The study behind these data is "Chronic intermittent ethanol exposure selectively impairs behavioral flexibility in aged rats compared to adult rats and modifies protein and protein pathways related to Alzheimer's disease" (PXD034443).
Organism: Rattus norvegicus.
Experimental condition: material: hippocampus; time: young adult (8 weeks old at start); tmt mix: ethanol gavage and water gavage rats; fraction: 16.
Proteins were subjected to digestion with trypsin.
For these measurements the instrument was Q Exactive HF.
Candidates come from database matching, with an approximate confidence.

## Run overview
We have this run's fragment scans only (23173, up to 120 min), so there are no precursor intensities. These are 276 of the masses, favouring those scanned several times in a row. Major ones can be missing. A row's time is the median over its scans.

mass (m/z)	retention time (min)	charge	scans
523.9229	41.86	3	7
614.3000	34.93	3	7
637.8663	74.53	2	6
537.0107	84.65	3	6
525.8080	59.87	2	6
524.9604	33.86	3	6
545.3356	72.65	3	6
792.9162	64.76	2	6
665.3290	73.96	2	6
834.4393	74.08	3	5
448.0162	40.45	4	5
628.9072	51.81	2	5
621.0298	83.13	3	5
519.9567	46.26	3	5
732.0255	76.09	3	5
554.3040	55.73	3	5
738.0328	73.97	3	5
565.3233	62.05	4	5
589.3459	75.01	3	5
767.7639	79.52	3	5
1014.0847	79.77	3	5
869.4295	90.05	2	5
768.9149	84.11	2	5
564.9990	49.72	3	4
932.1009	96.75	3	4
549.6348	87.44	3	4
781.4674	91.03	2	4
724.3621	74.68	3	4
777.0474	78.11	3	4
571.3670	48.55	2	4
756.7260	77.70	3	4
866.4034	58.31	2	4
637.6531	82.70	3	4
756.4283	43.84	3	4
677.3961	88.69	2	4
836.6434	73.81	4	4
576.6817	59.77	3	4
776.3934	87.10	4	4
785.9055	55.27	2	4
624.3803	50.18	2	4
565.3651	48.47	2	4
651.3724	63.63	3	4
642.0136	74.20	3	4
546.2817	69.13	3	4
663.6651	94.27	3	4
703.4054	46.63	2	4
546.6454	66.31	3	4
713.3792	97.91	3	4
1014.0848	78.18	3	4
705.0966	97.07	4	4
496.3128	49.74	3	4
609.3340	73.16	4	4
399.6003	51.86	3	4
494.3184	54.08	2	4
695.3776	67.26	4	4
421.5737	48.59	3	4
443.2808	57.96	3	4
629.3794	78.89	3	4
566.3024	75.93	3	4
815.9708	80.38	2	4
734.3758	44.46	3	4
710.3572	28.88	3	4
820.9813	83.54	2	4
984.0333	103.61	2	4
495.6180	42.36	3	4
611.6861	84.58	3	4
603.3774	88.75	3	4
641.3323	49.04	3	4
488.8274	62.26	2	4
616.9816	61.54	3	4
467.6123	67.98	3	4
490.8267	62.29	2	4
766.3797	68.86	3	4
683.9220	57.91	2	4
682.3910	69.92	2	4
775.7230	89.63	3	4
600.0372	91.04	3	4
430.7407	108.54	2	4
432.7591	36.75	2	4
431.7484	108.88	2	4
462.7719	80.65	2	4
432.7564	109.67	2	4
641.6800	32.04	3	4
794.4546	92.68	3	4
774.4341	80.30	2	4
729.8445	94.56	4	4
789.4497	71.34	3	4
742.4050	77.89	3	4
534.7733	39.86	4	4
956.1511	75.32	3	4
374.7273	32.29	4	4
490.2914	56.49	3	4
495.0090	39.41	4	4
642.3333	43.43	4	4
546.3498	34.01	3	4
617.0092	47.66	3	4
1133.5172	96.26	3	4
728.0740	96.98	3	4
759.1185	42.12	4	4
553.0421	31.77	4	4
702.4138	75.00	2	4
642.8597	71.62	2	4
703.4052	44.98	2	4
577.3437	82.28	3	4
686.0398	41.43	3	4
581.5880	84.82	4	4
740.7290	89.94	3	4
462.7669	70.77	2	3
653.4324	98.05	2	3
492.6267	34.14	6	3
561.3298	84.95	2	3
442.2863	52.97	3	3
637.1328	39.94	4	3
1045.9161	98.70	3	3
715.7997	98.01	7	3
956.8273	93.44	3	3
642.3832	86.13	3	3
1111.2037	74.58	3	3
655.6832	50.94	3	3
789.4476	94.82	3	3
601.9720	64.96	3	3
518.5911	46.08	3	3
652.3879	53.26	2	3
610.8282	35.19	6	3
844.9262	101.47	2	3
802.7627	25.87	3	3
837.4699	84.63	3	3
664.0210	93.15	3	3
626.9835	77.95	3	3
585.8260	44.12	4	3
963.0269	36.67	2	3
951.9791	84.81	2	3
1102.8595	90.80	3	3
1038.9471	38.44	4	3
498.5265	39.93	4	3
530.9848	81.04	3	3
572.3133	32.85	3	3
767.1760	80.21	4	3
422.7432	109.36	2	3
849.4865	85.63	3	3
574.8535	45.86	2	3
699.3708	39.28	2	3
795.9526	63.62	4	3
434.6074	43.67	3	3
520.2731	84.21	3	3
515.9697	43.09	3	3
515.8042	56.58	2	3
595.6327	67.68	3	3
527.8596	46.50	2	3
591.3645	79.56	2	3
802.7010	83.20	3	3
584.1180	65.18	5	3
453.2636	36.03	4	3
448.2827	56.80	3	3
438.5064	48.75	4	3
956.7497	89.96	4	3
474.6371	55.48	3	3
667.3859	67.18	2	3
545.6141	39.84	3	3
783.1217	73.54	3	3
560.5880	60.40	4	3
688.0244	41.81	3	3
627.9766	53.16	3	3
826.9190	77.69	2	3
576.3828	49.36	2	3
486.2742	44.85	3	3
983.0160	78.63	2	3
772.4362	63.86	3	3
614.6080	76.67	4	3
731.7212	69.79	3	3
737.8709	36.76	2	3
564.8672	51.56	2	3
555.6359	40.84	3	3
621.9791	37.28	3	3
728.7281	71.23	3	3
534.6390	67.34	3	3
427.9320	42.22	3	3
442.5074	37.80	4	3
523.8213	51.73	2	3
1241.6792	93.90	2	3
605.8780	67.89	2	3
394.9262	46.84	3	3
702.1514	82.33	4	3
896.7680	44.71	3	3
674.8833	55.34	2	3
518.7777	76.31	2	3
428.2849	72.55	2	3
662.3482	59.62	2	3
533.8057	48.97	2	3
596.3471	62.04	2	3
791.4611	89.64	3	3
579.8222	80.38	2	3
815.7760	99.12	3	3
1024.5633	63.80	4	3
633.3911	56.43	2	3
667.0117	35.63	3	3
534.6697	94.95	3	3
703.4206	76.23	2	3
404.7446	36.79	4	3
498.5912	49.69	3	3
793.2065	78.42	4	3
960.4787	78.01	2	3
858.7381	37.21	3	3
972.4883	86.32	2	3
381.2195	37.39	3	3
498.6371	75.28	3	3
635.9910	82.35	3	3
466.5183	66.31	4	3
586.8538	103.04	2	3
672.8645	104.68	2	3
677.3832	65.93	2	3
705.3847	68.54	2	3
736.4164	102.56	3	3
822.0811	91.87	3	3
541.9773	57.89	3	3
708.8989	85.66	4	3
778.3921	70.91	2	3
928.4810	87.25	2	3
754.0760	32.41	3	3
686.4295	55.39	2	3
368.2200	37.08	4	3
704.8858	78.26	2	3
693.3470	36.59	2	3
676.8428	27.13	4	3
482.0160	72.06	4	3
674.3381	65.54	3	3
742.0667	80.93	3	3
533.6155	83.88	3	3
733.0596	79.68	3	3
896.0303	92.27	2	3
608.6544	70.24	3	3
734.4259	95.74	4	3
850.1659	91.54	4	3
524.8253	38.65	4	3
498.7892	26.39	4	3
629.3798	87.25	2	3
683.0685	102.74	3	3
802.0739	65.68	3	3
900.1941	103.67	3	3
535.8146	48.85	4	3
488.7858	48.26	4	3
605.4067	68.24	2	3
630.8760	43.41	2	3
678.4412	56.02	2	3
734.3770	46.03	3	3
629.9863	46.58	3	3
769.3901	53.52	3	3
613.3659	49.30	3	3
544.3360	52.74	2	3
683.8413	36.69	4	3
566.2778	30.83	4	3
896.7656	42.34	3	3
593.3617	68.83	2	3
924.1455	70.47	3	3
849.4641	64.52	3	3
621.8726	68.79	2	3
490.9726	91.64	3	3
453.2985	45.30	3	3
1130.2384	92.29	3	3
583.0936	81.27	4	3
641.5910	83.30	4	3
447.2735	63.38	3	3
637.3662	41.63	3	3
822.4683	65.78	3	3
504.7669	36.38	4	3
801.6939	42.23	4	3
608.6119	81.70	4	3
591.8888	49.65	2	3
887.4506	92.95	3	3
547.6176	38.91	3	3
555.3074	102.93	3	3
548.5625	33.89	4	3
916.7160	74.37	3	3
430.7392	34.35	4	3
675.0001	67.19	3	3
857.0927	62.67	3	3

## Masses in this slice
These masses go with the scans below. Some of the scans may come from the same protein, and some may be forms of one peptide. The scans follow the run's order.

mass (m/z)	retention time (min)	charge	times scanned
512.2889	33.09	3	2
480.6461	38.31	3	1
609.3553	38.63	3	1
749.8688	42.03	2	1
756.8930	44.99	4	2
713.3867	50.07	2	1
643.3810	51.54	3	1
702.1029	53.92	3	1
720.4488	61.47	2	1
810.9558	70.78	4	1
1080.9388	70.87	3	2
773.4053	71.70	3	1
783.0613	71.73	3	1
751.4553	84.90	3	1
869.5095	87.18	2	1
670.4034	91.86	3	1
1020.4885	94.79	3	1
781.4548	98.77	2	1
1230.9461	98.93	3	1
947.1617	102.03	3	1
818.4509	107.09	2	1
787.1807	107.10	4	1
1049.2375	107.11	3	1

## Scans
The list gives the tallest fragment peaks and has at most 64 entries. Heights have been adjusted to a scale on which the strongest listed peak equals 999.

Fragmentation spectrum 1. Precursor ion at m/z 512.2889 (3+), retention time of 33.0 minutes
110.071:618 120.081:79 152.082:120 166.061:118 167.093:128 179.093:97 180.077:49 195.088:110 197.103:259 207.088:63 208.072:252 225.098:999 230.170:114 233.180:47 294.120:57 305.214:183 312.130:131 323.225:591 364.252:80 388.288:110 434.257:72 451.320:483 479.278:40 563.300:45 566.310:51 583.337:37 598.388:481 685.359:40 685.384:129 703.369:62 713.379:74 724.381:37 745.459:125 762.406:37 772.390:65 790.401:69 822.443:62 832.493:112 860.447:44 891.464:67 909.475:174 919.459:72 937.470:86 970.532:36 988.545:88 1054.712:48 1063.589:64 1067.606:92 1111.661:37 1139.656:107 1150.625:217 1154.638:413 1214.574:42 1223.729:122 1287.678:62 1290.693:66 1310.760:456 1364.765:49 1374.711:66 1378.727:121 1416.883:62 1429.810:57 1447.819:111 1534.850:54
Call: [TMTpro]-SHSSSFFK[TMTpro] [0.98]
From: D-dopachrome decarboxylase (Ddt, P80254)
Annotation:
immonium H: 110.071
immonium F: 120.081
HSS-H2O internal: 294.120
intact tag: 305.214
HSS internal: 312.130
a1: 364.252
y1: 451.320
y7-H2O²⁺: 563.300
y2: 598.388
b4-H2O: 685.359
b4: 703.369
y3: 745.459
a5: 762.406
b5-H2O: 772.390
b5: 790.401
y4: 832.493
a6: 909.475
b6-H2O: 919.459
b6: 937.470
y6-H2O: 988.545
precursor: 1534.850

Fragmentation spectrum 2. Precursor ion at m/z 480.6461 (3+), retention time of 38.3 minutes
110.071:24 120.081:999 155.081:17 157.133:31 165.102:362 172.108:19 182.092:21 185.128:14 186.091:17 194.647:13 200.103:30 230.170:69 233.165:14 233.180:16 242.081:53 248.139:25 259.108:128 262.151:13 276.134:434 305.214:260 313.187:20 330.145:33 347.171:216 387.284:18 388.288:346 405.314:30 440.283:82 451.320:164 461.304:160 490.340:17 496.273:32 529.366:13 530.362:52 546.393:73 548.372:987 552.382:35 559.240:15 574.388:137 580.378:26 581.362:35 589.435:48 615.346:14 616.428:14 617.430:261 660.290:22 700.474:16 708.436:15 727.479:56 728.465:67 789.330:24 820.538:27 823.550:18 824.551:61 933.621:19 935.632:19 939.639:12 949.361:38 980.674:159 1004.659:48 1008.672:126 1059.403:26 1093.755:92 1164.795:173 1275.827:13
Call: FQALK[TMTpro]PK[TMTpro] [0.98]
From: EH domain-containing protein 1 (Ehd1, Q641Z6)
Annotation:
immonium F: 120.081
AL-CO internal: 157.133
QA-CO internal: 172.108
AL internal: 185.128
QA internal: 200.103
a2: 248.139
b2-NH3: 259.108
b2: 276.134
intact tag: 305.214
QAL internal: 313.187
b3-NH3: 330.145
b3: 347.171
y1: 451.320
y2-H2O: 530.362
LK[TMTpro] internal: 546.393
y2: 548.372
y5-NH3²⁺: 574.388
ALK[TMTpro] internal: 617.430
y3: 980.674
y4: 1093.755
y5: 1164.795
y6-NH3: 1275.827

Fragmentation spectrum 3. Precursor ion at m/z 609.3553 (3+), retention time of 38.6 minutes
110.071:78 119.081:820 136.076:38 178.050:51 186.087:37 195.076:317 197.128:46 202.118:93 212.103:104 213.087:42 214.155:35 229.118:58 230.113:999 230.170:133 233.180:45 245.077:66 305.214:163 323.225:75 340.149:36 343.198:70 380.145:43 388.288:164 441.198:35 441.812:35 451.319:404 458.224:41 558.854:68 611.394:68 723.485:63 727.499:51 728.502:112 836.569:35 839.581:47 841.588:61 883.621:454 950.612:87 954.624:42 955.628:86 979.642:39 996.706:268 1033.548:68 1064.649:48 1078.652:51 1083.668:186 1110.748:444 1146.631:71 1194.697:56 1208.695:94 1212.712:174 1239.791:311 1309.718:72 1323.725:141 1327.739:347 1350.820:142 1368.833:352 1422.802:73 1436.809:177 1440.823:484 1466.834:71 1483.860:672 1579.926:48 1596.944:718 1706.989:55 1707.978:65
Call: TQLDEENLK[TMTpro]K[TMTpro] [0.99]
From: Serine/threonine-protein kinase SIK3 (Sik3, M0RD40)
Annotation:
a2: 202.118
b2-H2O: 212.103
b2-NH3: 213.087
LD internal: 229.118
b2: 230.113
DE internal: 245.077
intact tag: 305.214
b3: 343.198
b4-NH3: 441.198
y1: 451.319
b4: 458.224
y5-H2O²⁺: 611.394
y2: 883.621
y3: 996.706
y4: 1110.748
y5: 1239.791
y6-H2O: 1350.820
y6: 1368.833
y7-NH3: 1466.834
y7: 1483.860
y8-NH3: 1579.926
y8: 1596.944
y9-H2O: 1706.989
y9-NH3: 1707.978

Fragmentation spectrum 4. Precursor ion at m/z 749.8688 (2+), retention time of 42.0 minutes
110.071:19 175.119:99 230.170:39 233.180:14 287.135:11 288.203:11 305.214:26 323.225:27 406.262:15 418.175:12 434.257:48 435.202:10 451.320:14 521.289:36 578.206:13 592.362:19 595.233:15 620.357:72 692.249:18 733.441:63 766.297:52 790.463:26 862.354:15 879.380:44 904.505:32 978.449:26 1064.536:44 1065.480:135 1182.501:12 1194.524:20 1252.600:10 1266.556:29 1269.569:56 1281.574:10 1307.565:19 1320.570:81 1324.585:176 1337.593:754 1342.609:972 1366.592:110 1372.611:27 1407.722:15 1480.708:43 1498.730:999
Call: [TMTpro]-ESVIGNC[Carbamidomethyl]MER [0.99]
From: Serine/threonine-protein kinase SIK3 (Sik3, M0RD40)
Annotation:
y1: 175.119
y2-NH3: 287.135
intact tag: 305.214
a1: 406.262
y3-NH3: 418.175
b1: 434.257
y3: 435.202
b2: 521.289
y4-NH3: 578.206
a3: 592.362
y4: 595.233
b3: 620.357
y5-NH3: 692.249
b4: 733.441
y6: 766.297
b5: 790.463
y7-NH3: 862.354
y7: 879.380
b6: 904.505
y8: 978.449
b7: 1064.536
y9: 1065.480
precursor: 1498.730

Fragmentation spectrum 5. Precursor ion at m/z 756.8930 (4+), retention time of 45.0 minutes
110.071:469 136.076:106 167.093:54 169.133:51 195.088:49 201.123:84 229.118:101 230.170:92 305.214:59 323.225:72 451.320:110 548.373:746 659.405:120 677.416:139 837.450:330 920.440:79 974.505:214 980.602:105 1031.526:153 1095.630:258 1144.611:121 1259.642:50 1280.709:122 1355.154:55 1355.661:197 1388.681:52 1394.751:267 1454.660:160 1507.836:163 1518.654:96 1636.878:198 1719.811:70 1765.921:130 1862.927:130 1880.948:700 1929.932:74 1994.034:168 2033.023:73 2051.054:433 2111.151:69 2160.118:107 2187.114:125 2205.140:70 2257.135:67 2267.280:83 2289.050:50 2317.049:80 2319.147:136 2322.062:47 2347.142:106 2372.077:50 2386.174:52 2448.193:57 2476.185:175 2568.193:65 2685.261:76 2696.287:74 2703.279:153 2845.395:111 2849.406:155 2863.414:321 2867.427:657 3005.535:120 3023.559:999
Call: no reliable match

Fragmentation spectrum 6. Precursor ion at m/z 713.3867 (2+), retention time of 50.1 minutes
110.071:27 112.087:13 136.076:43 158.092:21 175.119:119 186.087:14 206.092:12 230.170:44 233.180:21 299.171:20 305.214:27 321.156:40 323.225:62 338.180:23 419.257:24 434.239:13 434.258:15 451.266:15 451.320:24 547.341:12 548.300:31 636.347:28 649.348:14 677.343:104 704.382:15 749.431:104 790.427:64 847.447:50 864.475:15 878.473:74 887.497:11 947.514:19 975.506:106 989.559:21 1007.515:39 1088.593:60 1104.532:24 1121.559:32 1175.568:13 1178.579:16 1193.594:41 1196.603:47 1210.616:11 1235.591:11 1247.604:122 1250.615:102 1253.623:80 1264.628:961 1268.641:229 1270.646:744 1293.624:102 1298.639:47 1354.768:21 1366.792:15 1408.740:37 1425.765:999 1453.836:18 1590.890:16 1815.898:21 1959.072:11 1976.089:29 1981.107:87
Call: [TMTpro]-NEELGQLYR [0.99]
From: Pyridoxine-5'-phosphate oxidase (Pnpo, O88794)
Annotation:
immonium R-NH3: 112.087
immonium Y: 136.076
y1-NH3: 158.092
y1: 175.119
intact tag: 305.214
y2-NH3: 321.156
y2: 338.180
b1: 419.257
y3-NH3: 434.239
y3: 451.266
b2: 548.300
y5: 636.347
a3: 649.348
b3: 677.343
precursor-H2O²⁺: 704.382
y6: 749.431
b4: 790.427
b5: 847.447
y7: 878.473
a6: 947.514
b6: 975.506
y8: 1007.515
b7: 1088.593
precursor: 1425.765

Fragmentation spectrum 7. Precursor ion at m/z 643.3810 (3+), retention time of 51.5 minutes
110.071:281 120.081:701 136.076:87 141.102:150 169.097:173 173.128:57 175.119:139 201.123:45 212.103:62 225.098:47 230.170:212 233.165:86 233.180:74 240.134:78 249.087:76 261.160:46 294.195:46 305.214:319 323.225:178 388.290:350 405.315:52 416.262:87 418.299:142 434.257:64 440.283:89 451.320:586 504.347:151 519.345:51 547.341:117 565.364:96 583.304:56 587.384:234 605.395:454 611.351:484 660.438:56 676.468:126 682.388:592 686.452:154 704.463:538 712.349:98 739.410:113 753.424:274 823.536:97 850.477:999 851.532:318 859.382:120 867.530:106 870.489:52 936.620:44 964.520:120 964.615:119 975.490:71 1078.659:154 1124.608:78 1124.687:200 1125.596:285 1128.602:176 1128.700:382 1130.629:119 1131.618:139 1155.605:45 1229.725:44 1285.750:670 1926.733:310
Call: K[TMTpro]ATVFLNPAAC[Carbamidomethyl]K[TMTpro] [0.95]; alternatively [TMTpro]-KATVFLNPAAC[Carbamidomethyl]K[TMTpro] [0.05]
From: Acylglycerol kinase, mitochondrial (Agk, D3Z9L0)
Annotation for the first candidate:
immonium F: 120.081
PA-CO internal: 141.102
PA internal: 169.097
TV-CO internal: 173.128
TV internal: 201.123
NP internal: 212.103
FL-CO internal: 233.165
PAA internal: 240.134
FL internal: 261.160
b3-H2O²⁺: 294.195
intact tag: 305.214
a1: 405.315
y1: 451.320
b2: 504.347
b3-H2O: 587.384
b3: 605.395
y2: 611.351
a4: 676.468
y3: 682.388
b4-H2O: 686.452
b4: 704.463
b11²⁺: 739.410
y4: 753.424
a5: 823.536
y5: 850.477
b5: 851.532
a6: 936.620
y6: 964.520
b6: 964.615
b7: 1078.659
b9-NH3: 1229.725

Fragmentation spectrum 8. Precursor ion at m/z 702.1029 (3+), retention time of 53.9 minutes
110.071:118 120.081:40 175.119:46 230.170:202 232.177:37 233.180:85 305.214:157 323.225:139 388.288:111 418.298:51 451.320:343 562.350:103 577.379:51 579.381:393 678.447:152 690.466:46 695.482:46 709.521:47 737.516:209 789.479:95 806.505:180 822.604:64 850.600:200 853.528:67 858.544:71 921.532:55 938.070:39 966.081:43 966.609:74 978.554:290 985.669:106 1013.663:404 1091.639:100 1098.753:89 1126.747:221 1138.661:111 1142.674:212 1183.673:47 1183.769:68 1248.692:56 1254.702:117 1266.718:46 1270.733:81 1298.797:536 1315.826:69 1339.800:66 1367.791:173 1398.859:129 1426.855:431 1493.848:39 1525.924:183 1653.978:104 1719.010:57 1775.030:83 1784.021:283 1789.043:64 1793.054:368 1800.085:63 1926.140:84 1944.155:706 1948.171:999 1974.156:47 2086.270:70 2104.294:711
Call: [TMTpro]-K[TMTpro]IYIGDQVQK[TMTpro] [0.99]
From: Exportin 7 (Xpo7, F1LQM9)
Annotation:
intact tag: 305.214
y1: 451.320
y2-NH3: 562.350
y2: 579.381
y3: 678.447
a1: 709.521
b1: 737.516
y4-NH3: 789.479
y4: 806.505
a2: 822.604
b2: 850.600
y5: 921.532
y6: 978.554
a3: 985.669
b3: 1013.663
y7: 1091.639
a4: 1098.753
b4: 1126.747
b5: 1183.769
y8: 1254.702
b6: 1298.797
y9: 1367.791
a7: 1398.859
b7: 1426.855
b8: 1525.924
b9: 1653.978
precursor: 2104.294

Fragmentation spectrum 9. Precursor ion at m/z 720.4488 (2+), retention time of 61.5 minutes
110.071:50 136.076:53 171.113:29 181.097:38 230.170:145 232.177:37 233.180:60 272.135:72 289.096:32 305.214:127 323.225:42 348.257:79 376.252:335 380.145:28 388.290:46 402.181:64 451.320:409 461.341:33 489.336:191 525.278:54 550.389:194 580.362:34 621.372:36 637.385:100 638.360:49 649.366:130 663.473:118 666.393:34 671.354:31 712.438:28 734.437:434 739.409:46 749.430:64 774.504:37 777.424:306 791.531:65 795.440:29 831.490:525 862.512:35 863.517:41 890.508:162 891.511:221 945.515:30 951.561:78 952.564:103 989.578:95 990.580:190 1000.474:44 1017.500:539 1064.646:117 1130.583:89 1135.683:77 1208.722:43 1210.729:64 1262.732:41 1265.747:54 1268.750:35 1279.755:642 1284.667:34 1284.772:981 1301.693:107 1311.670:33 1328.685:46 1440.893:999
Call: [TMTpro]-AIC[Carbamidomethyl]QLVK[TMTpro] [0.99]
From: WD repeat-containing protein 37 (Wdr37, A0ABK0LE87)
Annotation:
intact tag: 305.214
a1: 348.257
b1: 376.252
IC[Carbamidomethyl]Q internal: 402.181
y1: 451.320
a2: 461.341
b2: 489.336
y2: 550.389
a3: 621.372
b3: 649.366
y3: 663.473
a4: 749.430
y4-NH3: 774.504
b4: 777.424
y4: 791.531
a5: 862.512
b5: 890.508
y5: 951.561
b6: 989.578
y6: 1064.646

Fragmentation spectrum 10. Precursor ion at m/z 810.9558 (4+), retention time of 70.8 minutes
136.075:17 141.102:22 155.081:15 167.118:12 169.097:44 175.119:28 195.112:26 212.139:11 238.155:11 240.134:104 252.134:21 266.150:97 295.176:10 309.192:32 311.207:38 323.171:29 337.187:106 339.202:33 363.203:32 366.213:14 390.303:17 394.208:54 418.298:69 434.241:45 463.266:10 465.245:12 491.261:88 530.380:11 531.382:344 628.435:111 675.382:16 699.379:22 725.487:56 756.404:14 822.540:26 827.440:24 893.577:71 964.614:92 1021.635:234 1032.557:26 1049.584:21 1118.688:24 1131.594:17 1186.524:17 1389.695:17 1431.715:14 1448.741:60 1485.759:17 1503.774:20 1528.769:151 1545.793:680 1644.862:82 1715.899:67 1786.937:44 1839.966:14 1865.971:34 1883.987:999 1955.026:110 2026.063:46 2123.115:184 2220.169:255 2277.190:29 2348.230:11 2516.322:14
Call: [TMTpro]-LLPPPAAGPPAAPAAVPPAAC[Carbamidomethyl]PPRPTAPASR [0.99]
From: Serine/threonine-protein kinase SIK3 (Sik3, M0RD40)
Annotation:
PA-CO internal: 141.102
GP internal: 155.081
PP-CO internal: 167.118
PA internal: 169.097
y1: 175.119
PP internal: 195.112
PAA internal: 240.134
GPP internal: 252.134
PPA internal: 266.150
AGPP internal: 323.171
PPAA internal: 337.187
PAAV internal: 339.202
PPPA internal: 363.203
a1: 390.303
PPAAG internal: 394.208
b1: 418.298
PPPAA internal: 434.241
PPPAAG internal: 491.261
b2: 531.382
b3: 628.435
y7: 699.379
b4: 725.487
b5: 822.540
b6: 893.577
b7: 964.614
b8: 1021.635
y10-NH3: 1032.557
y10: 1049.584
b9: 1118.688
y14-NH3: 1431.715
y14: 1448.741
y15-NH3: 1528.769
y15: 1545.793
y16: 1644.862
y17: 1715.899
y18: 1786.937
y19-H2O: 1865.971
y19: 1883.987
y20: 1955.026
y21: 2026.063
y22: 2123.115
y23: 2220.169
y24: 2277.190
y25: 2348.230
y27: 2516.322

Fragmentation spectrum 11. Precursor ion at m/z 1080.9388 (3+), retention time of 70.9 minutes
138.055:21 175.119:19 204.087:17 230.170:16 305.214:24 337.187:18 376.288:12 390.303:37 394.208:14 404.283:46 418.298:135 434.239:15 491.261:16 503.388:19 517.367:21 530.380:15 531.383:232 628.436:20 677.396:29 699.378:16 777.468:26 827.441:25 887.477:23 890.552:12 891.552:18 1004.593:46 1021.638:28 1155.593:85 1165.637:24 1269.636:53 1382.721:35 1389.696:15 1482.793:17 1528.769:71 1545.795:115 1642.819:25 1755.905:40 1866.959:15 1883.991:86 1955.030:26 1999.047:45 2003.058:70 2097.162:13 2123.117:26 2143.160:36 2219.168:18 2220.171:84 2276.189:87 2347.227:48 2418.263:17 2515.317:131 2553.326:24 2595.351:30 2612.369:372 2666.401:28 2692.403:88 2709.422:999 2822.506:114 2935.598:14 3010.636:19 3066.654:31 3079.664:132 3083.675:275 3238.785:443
The same neutral mass as scan 10, at another charge and at about the same time. Recurring here: scan 10's b8, y1, y7, y15, y19, y20, y22 and y23.
Call: [TMTpro]-LLPPPAAGPPAAPAAVPPAAC[Carbamidomethyl]PPRPTAPASR [0.90]
From: Serine/threonine-protein kinase SIK3 (Sik3, M0RD40)
Annotation:
y1: 175.119
intact tag: 305.214
PPAA internal: 337.187
a1: 390.303
PPAAG internal: 394.208
b1: 418.298
PPPAA internal: 434.239
PPPAAG internal: 491.261
a2: 503.388
b2: 531.383
b3: 628.436
y7: 699.378
b8: 1021.638
y15-NH3: 1528.769
y15: 1545.795
y19-NH3: 1866.959
y19: 1883.991
y20: 1955.030
y22: 2123.117
y23: 2220.171
y28-H2O: 2595.351
y29-H2O: 2692.403

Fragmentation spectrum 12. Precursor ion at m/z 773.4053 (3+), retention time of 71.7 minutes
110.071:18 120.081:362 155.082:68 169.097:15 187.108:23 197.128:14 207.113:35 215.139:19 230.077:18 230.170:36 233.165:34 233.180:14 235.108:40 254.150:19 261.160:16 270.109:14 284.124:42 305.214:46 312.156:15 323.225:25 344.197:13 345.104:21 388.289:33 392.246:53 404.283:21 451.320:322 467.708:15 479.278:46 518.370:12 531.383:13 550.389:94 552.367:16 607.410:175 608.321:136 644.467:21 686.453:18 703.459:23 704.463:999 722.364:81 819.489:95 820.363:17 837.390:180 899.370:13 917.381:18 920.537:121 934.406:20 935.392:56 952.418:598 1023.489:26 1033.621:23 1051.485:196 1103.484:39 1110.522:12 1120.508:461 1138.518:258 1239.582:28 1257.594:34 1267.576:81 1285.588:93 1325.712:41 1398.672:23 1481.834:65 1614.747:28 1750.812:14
Call: [TMTpro]-SSENDDVSFITDPGVK[TMTpro] [0.99]
From: Heat shock 70 kDa protein 12A (Hspa12a, A0A8I6A691)
Annotation:
immonium F: 120.081
PG internal: 155.082
VS-H2O internal: 169.097
VS internal: 187.108
IT-H2O internal: 197.128
SF-CO internal: 207.113
IT internal: 215.139
ND internal: 230.077
FI-CO internal: 233.165
SF internal: 235.108
PGV internal: 254.150
FI internal: 261.160
DPG internal: 270.109
intact tag: 305.214
NDD internal: 345.104
b1: 392.246
y1: 451.320
b2: 479.278
y2: 550.389
y3: 607.410
b3: 608.321
y4-H2O: 686.453
y4: 704.463
b4: 722.364
y5: 819.489
b5-NH3: 820.363
b5: 837.390
y6: 920.537
b6-H2O: 934.406
b6-NH3: 935.392
b6: 952.418
a7: 1023.489
y7: 1033.621
b7: 1051.485
a8: 1110.522
b8-H2O: 1120.508
b8: 1138.518
a9: 1257.594
b9-H2O: 1267.576
b9: 1285.588
b10: 1398.672
b12: 1614.747
b14-H2O: 1750.812

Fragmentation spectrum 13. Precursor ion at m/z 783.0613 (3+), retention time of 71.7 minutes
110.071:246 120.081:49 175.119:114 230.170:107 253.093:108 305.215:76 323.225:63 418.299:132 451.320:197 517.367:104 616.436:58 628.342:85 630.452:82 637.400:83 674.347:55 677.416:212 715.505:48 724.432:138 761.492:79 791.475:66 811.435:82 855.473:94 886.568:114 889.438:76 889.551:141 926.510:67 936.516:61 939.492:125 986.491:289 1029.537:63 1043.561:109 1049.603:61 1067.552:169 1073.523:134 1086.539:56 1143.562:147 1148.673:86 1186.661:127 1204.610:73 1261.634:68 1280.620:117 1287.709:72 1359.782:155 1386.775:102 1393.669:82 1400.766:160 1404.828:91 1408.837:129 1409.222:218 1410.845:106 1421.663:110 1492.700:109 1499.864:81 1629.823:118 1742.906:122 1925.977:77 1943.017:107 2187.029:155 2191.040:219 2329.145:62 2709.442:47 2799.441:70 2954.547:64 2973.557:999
Call: [TMTpro]-LFDMQQHGC[Carbamidomethyl]AMSWK[TMTpro] [0.99]
From: WD repeat-containing protein 91 (Wdr91, B2RYI0)
Annotation:
immonium H: 110.071
immonium F: 120.081
intact tag: 305.215
b1: 418.299
y1: 451.320
y2: 637.400
y3: 724.432
b4: 811.435
y4: 855.473
y5: 926.510
b5: 939.492
b6: 1067.552
y6: 1086.539
y7: 1143.562
b7: 1204.610
b8: 1261.634
y8: 1280.620
a9: 1393.669
b9: 1421.663
b10: 1492.700

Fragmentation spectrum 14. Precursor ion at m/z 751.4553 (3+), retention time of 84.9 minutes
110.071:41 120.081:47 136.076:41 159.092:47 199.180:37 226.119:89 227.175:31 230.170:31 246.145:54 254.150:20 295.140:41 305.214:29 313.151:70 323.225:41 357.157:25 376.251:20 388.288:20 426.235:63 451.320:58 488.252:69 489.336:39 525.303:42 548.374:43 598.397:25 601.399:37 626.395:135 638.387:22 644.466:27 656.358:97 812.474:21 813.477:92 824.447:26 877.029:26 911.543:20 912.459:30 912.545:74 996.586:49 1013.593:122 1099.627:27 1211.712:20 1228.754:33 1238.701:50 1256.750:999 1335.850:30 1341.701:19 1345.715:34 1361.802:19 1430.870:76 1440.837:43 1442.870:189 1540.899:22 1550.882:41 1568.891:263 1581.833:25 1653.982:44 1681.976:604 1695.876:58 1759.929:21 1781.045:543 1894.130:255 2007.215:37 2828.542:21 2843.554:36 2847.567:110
Call: [TMTpro]-SYTPAK[TMTpro]PSQLVIIIN [0.99]
From: Heat shock 70 kDa protein 12A (Hspa12a, A0A8I6A691)
Annotation:
immonium Y: 136.076
II-CO internal: 199.180
II internal: 227.175
y2: 246.145
PSQ-H2O internal: 295.140
intact tag: 305.214
PSQ internal: 313.151
PSQL internal: 426.235
PSQLV internal: 525.303
PAK[TMTpro] internal: 601.399
PSQLVI internal: 638.387
b3: 656.358
b5: 824.447
a6: 1228.754
b6: 1256.750
b8: 1440.837
a9: 1540.899
b9-H2O: 1550.882
b9: 1568.891
a10: 1653.982
b10: 1681.976
b11: 1781.045
b12: 1894.130
b13: 2007.215

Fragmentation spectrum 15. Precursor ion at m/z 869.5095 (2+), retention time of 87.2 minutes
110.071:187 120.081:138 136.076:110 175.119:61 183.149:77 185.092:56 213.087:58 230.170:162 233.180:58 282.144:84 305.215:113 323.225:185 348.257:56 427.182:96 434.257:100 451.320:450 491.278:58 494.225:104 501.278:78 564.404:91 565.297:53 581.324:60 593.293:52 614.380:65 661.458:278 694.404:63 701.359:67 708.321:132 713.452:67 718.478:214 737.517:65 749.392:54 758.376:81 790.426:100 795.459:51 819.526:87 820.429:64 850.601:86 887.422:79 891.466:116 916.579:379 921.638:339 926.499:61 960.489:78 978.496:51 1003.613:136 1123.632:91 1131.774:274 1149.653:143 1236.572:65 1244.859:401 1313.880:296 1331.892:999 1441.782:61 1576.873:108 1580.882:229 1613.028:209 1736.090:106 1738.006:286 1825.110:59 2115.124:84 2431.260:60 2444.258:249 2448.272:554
Call: [TMTpro]-EFITMVVYK[TMTpro] [0.90]
From: Calpain-7 (Capn7, Q499T5)
Annotation:
immonium F: 120.081
immonium Y: 136.076
intact tag: 305.215
b1: 434.257
y1: 451.320
b2: 581.324
y2: 614.380
b3: 694.404
y3: 713.452
b4: 795.459
b5: 926.499
precursor: 1738.006

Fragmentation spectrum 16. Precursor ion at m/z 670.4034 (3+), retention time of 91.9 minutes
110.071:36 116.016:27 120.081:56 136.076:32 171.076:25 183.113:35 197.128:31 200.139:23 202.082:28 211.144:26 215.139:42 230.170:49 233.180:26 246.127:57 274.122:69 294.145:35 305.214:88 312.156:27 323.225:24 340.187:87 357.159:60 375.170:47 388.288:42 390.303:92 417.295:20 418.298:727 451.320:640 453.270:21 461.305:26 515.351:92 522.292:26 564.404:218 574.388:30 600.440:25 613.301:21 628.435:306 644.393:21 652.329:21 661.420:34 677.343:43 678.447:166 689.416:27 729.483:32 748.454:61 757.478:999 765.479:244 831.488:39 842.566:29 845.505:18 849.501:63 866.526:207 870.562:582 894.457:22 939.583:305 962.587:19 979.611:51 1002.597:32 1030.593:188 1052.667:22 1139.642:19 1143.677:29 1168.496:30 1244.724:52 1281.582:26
Call: [TMTpro]-IPLELC[Carbamidomethyl]LTSNIK[TMTpro] [0.99]
From: Adenosine deaminase-like (A0ABK0LMV3)
Annotation:
LT-H2O internal: 197.128
SN internal: 202.082
PL internal: 211.144
LT internal: 215.139
LC[Carbamidomethyl]-CO internal: 246.127
LC[Carbamidomethyl] internal: 274.122
intact tag: 305.214
PLE internal: 340.187
C[Carbamidomethyl]LT-H2O internal: 357.159
C[Carbamidomethyl]LT internal: 375.170
a1: 390.303
b1: 418.298
y1: 451.320
PLEL internal: 453.270
b2: 515.351
y2: 564.404
a3: 600.440
PLELC[Carbamidomethyl] internal: 613.301
b3: 628.435
y3-NH3: 661.420
y3: 678.447
a4: 729.483
y4-NH3: 748.454
b4: 757.478
y4: 765.479
a5: 842.566
y5-NH3: 849.501
y5: 866.526
b5: 870.562
y6-NH3: 962.587
y6: 979.611
a6: 1002.597
b6: 1030.593
y7: 1139.642
b7: 1143.677
b8: 1244.724

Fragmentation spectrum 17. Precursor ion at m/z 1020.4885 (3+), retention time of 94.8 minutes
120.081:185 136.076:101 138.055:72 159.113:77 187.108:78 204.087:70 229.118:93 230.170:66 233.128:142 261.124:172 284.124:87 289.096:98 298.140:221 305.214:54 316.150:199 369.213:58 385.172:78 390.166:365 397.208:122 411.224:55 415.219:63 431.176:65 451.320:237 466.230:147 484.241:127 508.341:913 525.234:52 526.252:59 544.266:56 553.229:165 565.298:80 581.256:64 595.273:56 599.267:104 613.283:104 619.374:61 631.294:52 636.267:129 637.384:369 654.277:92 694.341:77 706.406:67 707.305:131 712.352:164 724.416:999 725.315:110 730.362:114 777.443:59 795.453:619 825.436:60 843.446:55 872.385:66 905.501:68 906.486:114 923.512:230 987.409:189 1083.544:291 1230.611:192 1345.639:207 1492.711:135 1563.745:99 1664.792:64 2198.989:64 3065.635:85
Call: LDSVESVLPYEYTAFDFC[Carbamidomethyl]QASEGK[TMTpro] [0.99]
From: Transmembrane 9 superfamily member 2 (Tm9sf2, Q66HG5)
Annotation:
immonium F: 120.081
immonium Y: 136.076
SV-CO internal: 159.113
SV internal: 187.108
b2: 229.118
PY-CO internal: 233.128
PY internal: 261.124
C[Carbamidomethyl]Q internal: 289.096
b3-H2O: 298.140
intact tag: 305.214
b3: 316.150
PYE internal: 390.166
b4-H2O: 397.208
b4: 415.219
DSVE internal: 431.176
y1: 451.320
y2: 508.341
b5-H2O: 526.252
b5: 544.266
PYEY internal: 553.229
b6-H2O: 613.283
y3-H2O: 619.374
b6: 631.294
y3: 637.384
PYEYT internal: 654.277
y4-H2O: 706.406
b7-H2O: 712.352
y4: 724.416
PYEYTA internal: 725.315
b7: 730.362
y5-H2O: 777.443
y5: 795.453
b8-H2O: 825.436
b8: 843.446
y6-H2O: 905.501
y6-NH3: 906.486
y6: 923.512
y7: 1083.544
y8: 1230.611
y9: 1345.639
y10: 1492.711
y11: 1563.745
y12: 1664.792
y16-H2O: 2198.989

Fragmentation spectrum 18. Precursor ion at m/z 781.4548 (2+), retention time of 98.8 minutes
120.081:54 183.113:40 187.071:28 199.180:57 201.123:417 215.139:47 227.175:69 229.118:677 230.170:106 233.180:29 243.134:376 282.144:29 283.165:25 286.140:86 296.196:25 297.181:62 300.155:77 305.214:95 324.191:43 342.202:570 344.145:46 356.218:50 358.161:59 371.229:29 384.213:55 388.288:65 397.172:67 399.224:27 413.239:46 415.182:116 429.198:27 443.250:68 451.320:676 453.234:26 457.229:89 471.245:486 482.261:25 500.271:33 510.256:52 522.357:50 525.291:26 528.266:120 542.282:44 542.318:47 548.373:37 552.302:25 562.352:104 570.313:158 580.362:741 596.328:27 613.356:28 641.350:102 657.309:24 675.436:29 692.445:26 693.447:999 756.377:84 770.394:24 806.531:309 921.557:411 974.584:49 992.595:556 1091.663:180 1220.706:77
Call: DLLEVADILEK[TMTpro] [0.99]
From: GrpE protein homolog 1, mitochondrial (Grpel1, P97576)
Annotation:
AD internal: 187.071
LL-CO internal: 199.180
a2: 201.123
LE-CO internal: 215.139
LL internal: 227.175
b2: 229.118
LE internal: 243.134
EVA-H2O internal: 282.144
VAD internal: 286.140
EVA internal: 300.155
intact tag: 305.214
b3-H2O: 324.191
b3: 342.202
LLE internal: 356.218
VADI internal: 399.224
LEVA internal: 413.239
EVAD internal: 415.182
a4: 443.250
y1: 451.320
b4-H2O: 453.234
b4: 471.245
a5: 542.318
b5-H2O: 552.302
y2-H2O: 562.352
b5: 570.313
y2: 580.362
a6: 613.356
b6: 641.350
y3-H2O: 675.436
y3: 693.447
b7: 756.377
y4: 806.531
y5: 921.557
y6-H2O: 974.584
y6: 992.595
y7: 1091.663
y8: 1220.706

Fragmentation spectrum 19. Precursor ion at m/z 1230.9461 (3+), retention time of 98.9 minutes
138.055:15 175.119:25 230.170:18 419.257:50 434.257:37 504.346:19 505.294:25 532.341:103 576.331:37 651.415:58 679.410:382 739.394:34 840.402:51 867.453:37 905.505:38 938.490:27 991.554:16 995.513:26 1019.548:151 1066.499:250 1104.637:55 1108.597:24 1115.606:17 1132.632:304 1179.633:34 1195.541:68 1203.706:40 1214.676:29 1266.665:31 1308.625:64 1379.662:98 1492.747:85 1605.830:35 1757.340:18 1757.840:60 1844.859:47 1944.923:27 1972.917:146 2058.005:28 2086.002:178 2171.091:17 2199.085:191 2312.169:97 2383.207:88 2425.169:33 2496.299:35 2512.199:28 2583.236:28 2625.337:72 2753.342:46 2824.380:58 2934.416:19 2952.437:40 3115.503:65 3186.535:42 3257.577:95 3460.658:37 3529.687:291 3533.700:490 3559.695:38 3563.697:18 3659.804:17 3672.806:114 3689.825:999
Call: [TMTpro]-EAAYQAGLASPENSEQLIIALEPEAASIYC[Carbamidomethyl]R + a sodium ion in place of a proton (+21.982 Da) (site open) [0.90]
From: Heat shock 70 kDa protein 12A (Hspa12a, A0A8I6A691)
Annotation:
y1: 175.119
b1: 434.257
b2: 505.294
b3: 576.331
b4: 739.394
y7: 840.402
b5: 867.453
b6: 938.490
b7: 995.513
y9: 1066.499
b8: 1108.597
b9: 1179.633
y10: 1195.541
b10: 1266.665
y11: 1308.625
y12: 1379.662
y13: 1492.747
y14: 1605.830
b15: 1844.859
a16: 1944.923
b16: 1972.917
a17: 2058.005
b17: 2086.002
a18: 2171.091
b18: 2199.085
b19: 2312.169
b20: 2383.207
y21: 2425.169
b21: 2496.299
y22: 2512.199
y23: 2583.236
b22: 2625.337
y25: 2753.342
y26: 2824.380
y27-H2O: 2934.416
y27: 2952.437
y28: 3115.503
y29: 3186.535
y30: 3257.577

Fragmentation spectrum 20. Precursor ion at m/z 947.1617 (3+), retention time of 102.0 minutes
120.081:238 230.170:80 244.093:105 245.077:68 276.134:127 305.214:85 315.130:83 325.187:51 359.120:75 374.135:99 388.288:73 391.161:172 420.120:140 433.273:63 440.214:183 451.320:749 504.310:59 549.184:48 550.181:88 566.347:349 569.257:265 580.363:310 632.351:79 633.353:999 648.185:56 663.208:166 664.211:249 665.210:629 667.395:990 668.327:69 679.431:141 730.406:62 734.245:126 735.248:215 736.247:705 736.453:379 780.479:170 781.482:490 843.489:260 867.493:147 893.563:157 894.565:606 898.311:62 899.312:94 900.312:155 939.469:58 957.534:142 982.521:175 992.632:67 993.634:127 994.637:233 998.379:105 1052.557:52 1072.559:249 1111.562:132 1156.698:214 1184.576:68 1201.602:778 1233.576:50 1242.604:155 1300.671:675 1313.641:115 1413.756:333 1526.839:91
Call: [TMTpro]-QAEPLNDEVLLAMEDMGLDK[TMTpro] [0.99]
From: Serine/threonine-protein kinase SIK3 (Sik3, M0RD40)
Annotation:
DE internal: 245.077
intact tag: 305.214
PLN internal: 325.187
NDE internal: 359.120
b1: 433.273
PLND internal: 440.214
y1: 451.320
b2: 504.310
y2: 566.347
PLNDE internal: 569.257
b3: 633.353
PLNDEV internal: 668.327
y3: 679.431
b4: 730.406
y4: 736.453
b5: 843.489
y5: 867.493
b6: 957.534
y6: 982.521
b7: 1072.559
y7: 1111.562
b8-NH3: 1184.576
b8: 1201.602
y8: 1242.604
b9: 1300.671
y9: 1313.641
b10: 1413.756
b11: 1526.839

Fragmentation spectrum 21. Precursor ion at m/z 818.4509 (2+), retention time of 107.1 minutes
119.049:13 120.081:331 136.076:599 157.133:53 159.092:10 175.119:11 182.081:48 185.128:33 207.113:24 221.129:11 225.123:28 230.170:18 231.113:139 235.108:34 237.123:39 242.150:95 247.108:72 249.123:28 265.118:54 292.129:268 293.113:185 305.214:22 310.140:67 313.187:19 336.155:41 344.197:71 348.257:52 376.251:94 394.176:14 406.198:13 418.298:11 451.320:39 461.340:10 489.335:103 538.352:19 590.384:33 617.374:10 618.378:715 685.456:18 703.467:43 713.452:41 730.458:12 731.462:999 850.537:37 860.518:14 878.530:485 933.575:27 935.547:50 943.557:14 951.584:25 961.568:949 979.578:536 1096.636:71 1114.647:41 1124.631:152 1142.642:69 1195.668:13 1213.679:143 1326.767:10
Call: [TMTpro]-ALEIFTYALQY [0.99]
From: Heat shock 70 kDa protein 12A (Hspa12a, A0A8I6A691)
Annotation:
immonium F: 120.081
immonium Y: 136.076
AL-CO internal: 157.133
y1: 182.081
AL internal: 185.128
YA-CO internal: 207.113
FT-CO internal: 221.129
FT-H2O internal: 231.113
YA internal: 235.108
TY-CO internal: 237.123
LQ internal: 242.150
TY-H2O internal: 247.108
FT internal: 249.123
TY internal: 265.118
y2-H2O: 292.129
y2-NH3: 293.113
intact tag: 305.214
y2: 310.140
ALQ internal: 313.187
TYA internal: 336.155
a1: 348.257
b1: 376.251
y3-NH3: 406.198
a2: 461.340
b2: 489.335
a3: 590.384
b3: 618.378
a4: 703.467
b4-H2O: 713.452
b4: 731.462
a5: 850.537
b5-H2O: 860.518
b5: 878.530
a6: 951.584
b6-H2O: 961.568
b6: 979.578
a7: 1114.647
b7-H2O: 1124.631
b7: 1142.642
b8-H2O: 1195.668
b8: 1213.679
b9: 1326.767

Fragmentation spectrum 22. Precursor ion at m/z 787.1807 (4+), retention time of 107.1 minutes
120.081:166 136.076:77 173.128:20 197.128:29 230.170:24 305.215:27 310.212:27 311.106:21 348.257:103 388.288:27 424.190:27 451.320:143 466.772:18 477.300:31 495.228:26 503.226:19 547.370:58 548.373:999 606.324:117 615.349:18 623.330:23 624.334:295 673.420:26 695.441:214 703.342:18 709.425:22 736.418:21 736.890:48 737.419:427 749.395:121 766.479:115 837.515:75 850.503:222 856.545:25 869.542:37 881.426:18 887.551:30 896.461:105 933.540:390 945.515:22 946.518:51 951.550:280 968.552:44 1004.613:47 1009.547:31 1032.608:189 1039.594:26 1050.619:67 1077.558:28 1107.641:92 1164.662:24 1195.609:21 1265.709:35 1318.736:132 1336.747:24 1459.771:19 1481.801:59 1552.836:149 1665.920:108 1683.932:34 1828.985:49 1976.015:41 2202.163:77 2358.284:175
Call: [TMTpro]-ATM[Oxidation]LLTVGGTAYAIYM[Oxidation]LAMAAFPK[TMTpro] [0.99]
From: Cytochrome c oxidase subunit 7A2, mitochondrial (Cox7a2, P35171)
Annotation:
immonium F: 120.081
immonium Y: 136.076
intact tag: 305.215
YM[Oxidation] internal: 311.106
a1: 348.257
IYM[Oxidation] internal: 424.190
y1: 451.320
b2: 477.300
AIYM[Oxidation] internal: 495.228
y2: 548.373
b3-H2O: 606.324
b3: 624.334
b4-CH4SO: 673.420
y3: 695.441
a4: 709.425
b4: 737.419
y4: 766.479
y5: 837.515
b5: 850.503
b6-CH4SO: 887.551
b6-H2O: 933.540
b6: 951.550
y6: 968.552
b7-H2O: 1032.608
y7: 1039.594
b7: 1050.619
b8: 1107.641
b9: 1164.662
b10: 1265.709
b11-H2O: 1318.736
b11: 1336.747
b12-H2O: 1481.801
b13-H2O: 1552.836
b14-H2O: 1665.920
b14: 1683.932
b15-H2O: 1828.985
b16-H2O: 1976.015

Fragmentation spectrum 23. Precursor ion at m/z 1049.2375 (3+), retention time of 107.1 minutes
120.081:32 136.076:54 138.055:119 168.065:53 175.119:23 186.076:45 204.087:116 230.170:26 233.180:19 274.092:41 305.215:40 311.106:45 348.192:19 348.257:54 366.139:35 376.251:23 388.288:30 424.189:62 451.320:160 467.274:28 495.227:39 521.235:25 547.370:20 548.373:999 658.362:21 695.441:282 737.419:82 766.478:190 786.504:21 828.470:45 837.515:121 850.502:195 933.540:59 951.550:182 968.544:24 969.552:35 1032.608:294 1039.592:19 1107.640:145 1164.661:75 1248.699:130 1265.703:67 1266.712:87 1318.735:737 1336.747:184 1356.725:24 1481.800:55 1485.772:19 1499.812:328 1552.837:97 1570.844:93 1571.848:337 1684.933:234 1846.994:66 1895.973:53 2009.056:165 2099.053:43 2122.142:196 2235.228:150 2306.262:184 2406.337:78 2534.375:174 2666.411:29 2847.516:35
Same neutral mass as scan 22, in a different charge state and at about the same time. Shared peaks include scan 22's b10, b11, y1, y2, y3, y4, y5 and y7.
Call: [TMTpro]-ATM[Oxidation]LLTVGGTAYAIYM[Oxidation]LAMAAFPK[TMTpro] [0.99]
From: Cytochrome c oxidase subunit 7A2, mitochondrial (Cox7a2, P35171)
Annotation:
immonium F: 120.081
immonium Y: 136.076
intact tag: 305.215
YM[Oxidation] internal: 311.106
YAI internal: 348.192
a1: 348.257
b1: 376.251
IYM[Oxidation] internal: 424.189
y1: 451.320
AIYM[Oxidation] internal: 495.227
y2: 548.373
y3: 695.441
b4: 737.419
y4: 766.478
b5-CH4SO: 786.504
y5: 837.515
b5: 850.502
b6-H2O: 933.540
b6: 951.550
b7-H2O: 1032.608
y7: 1039.592
b8: 1107.640
b9: 1164.661
b10: 1265.703
b10+i: 1266.712
b11-H2O: 1318.735
b11: 1336.747
b12-H2O: 1481.800
b12: 1499.812
b13-H2O: 1552.837
b13: 1570.844
b15: 1846.994

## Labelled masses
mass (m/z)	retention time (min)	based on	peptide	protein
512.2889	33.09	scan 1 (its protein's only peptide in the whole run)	[TMTpro]-SHSSSFFK[TMTpro]	Ddt (rests on one peptide)
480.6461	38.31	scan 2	FQALK[TMTpro]PK[TMTpro]	Ehd1
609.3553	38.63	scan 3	TQLDEENLK[TMTpro]K[TMTpro]	Sik3
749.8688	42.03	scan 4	[TMTpro]-ESVIGNC[Carbamidomethyl]MER	Sik3
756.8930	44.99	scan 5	unlabelled	-
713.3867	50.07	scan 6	[TMTpro]-NEELGQLYR	Pnpo
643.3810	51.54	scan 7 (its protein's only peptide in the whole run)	K[TMTpro]ATVFLNPAAC[Carbamidomethyl]K[TMTpro] (site uncertain)	Agk (rests on one peptide)
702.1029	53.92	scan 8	[TMTpro]-K[TMTpro]IYIGDQVQK[TMTpro]	Xpo7
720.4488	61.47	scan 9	[TMTpro]-AIC[Carbamidomethyl]QLVK[TMTpro]	Wdr37
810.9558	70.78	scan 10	[TMTpro]-LLPPPAAGPPAAPAAVPPAAC[Carbamidomethyl]PPRPTAPASR	Sik3
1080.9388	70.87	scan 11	[TMTpro]-LLPPPAAGPPAAPAAVPPAAC[Carbamidomethyl]PPRPTAPASR	Sik3
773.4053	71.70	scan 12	[TMTpro]-SSENDDVSFITDPGVK[TMTpro]	Hspa12a
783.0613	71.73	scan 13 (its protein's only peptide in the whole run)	[TMTpro]-LFDMQQHGC[Carbamidomethyl]AMSWK[TMTpro]	Wdr91 (rests on one peptide)
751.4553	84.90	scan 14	[TMTpro]-SYTPAK[TMTpro]PSQLVIIIN	Hspa12a
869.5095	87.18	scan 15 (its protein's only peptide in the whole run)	[TMTpro]-EFITMVVYK[TMTpro]	Capn7 (rests on one peptide)
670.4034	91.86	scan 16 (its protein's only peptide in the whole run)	[TMTpro]-IPLELC[Carbamidomethyl]LTSNIK[TMTpro]	Adenosine deaminase-like (A0ABK0LMV3) (rests on one peptide)
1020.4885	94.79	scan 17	LDSVESVLPYEYTAFDFC[Carbamidomethyl]QASEGK[TMTpro]	Tm9sf2
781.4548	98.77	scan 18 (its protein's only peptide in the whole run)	DLLEVADILEK[TMTpro]	Grpel1 (rests on one peptide)
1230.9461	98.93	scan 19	[TMTpro]-EAAYQAGLASPENSEQLIIALEPEAASIYC[Carbamidomethyl]R with a sodium ion in place of a proton (+21.982 Da); the site is not settled	Hspa12a
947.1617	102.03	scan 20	[TMTpro]-QAEPLNDEVLLAMEDMGLDK[TMTpro]	Sik3
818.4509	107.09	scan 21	[TMTpro]-ALEIFTYALQY	Hspa12a
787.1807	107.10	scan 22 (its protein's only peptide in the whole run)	[TMTpro]-ATM[Oxidation]LLTVGGTAYAIYM[Oxidation]LAMAAFPK[TMTpro]	Cox7a2 (rests on one peptide)
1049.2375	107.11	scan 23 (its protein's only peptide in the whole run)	[TMTpro]-ATM[Oxidation]LLTVGGTAYAIYM[Oxidation]LAMAAFPK[TMTpro]	Cox7a2 (rests on one peptide)

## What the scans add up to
- Scans 3, 4, 10, 11 and 20: 4 peptides of Serine/threonine-protein kinase SIK3 (Sik3, M0RD40). These scans cover residues 26-56, 100-109, 341-360 and 1221-1230 of its 1369 residues.
- Scans 12, 14, 19 and 21: 4 peptides of Heat shock 70 kDa protein 12A (Hspa12a, A0A8I6A691). These scans cover residues 181-191, 233-263, 603-617 and 620-635 of its 691 residues.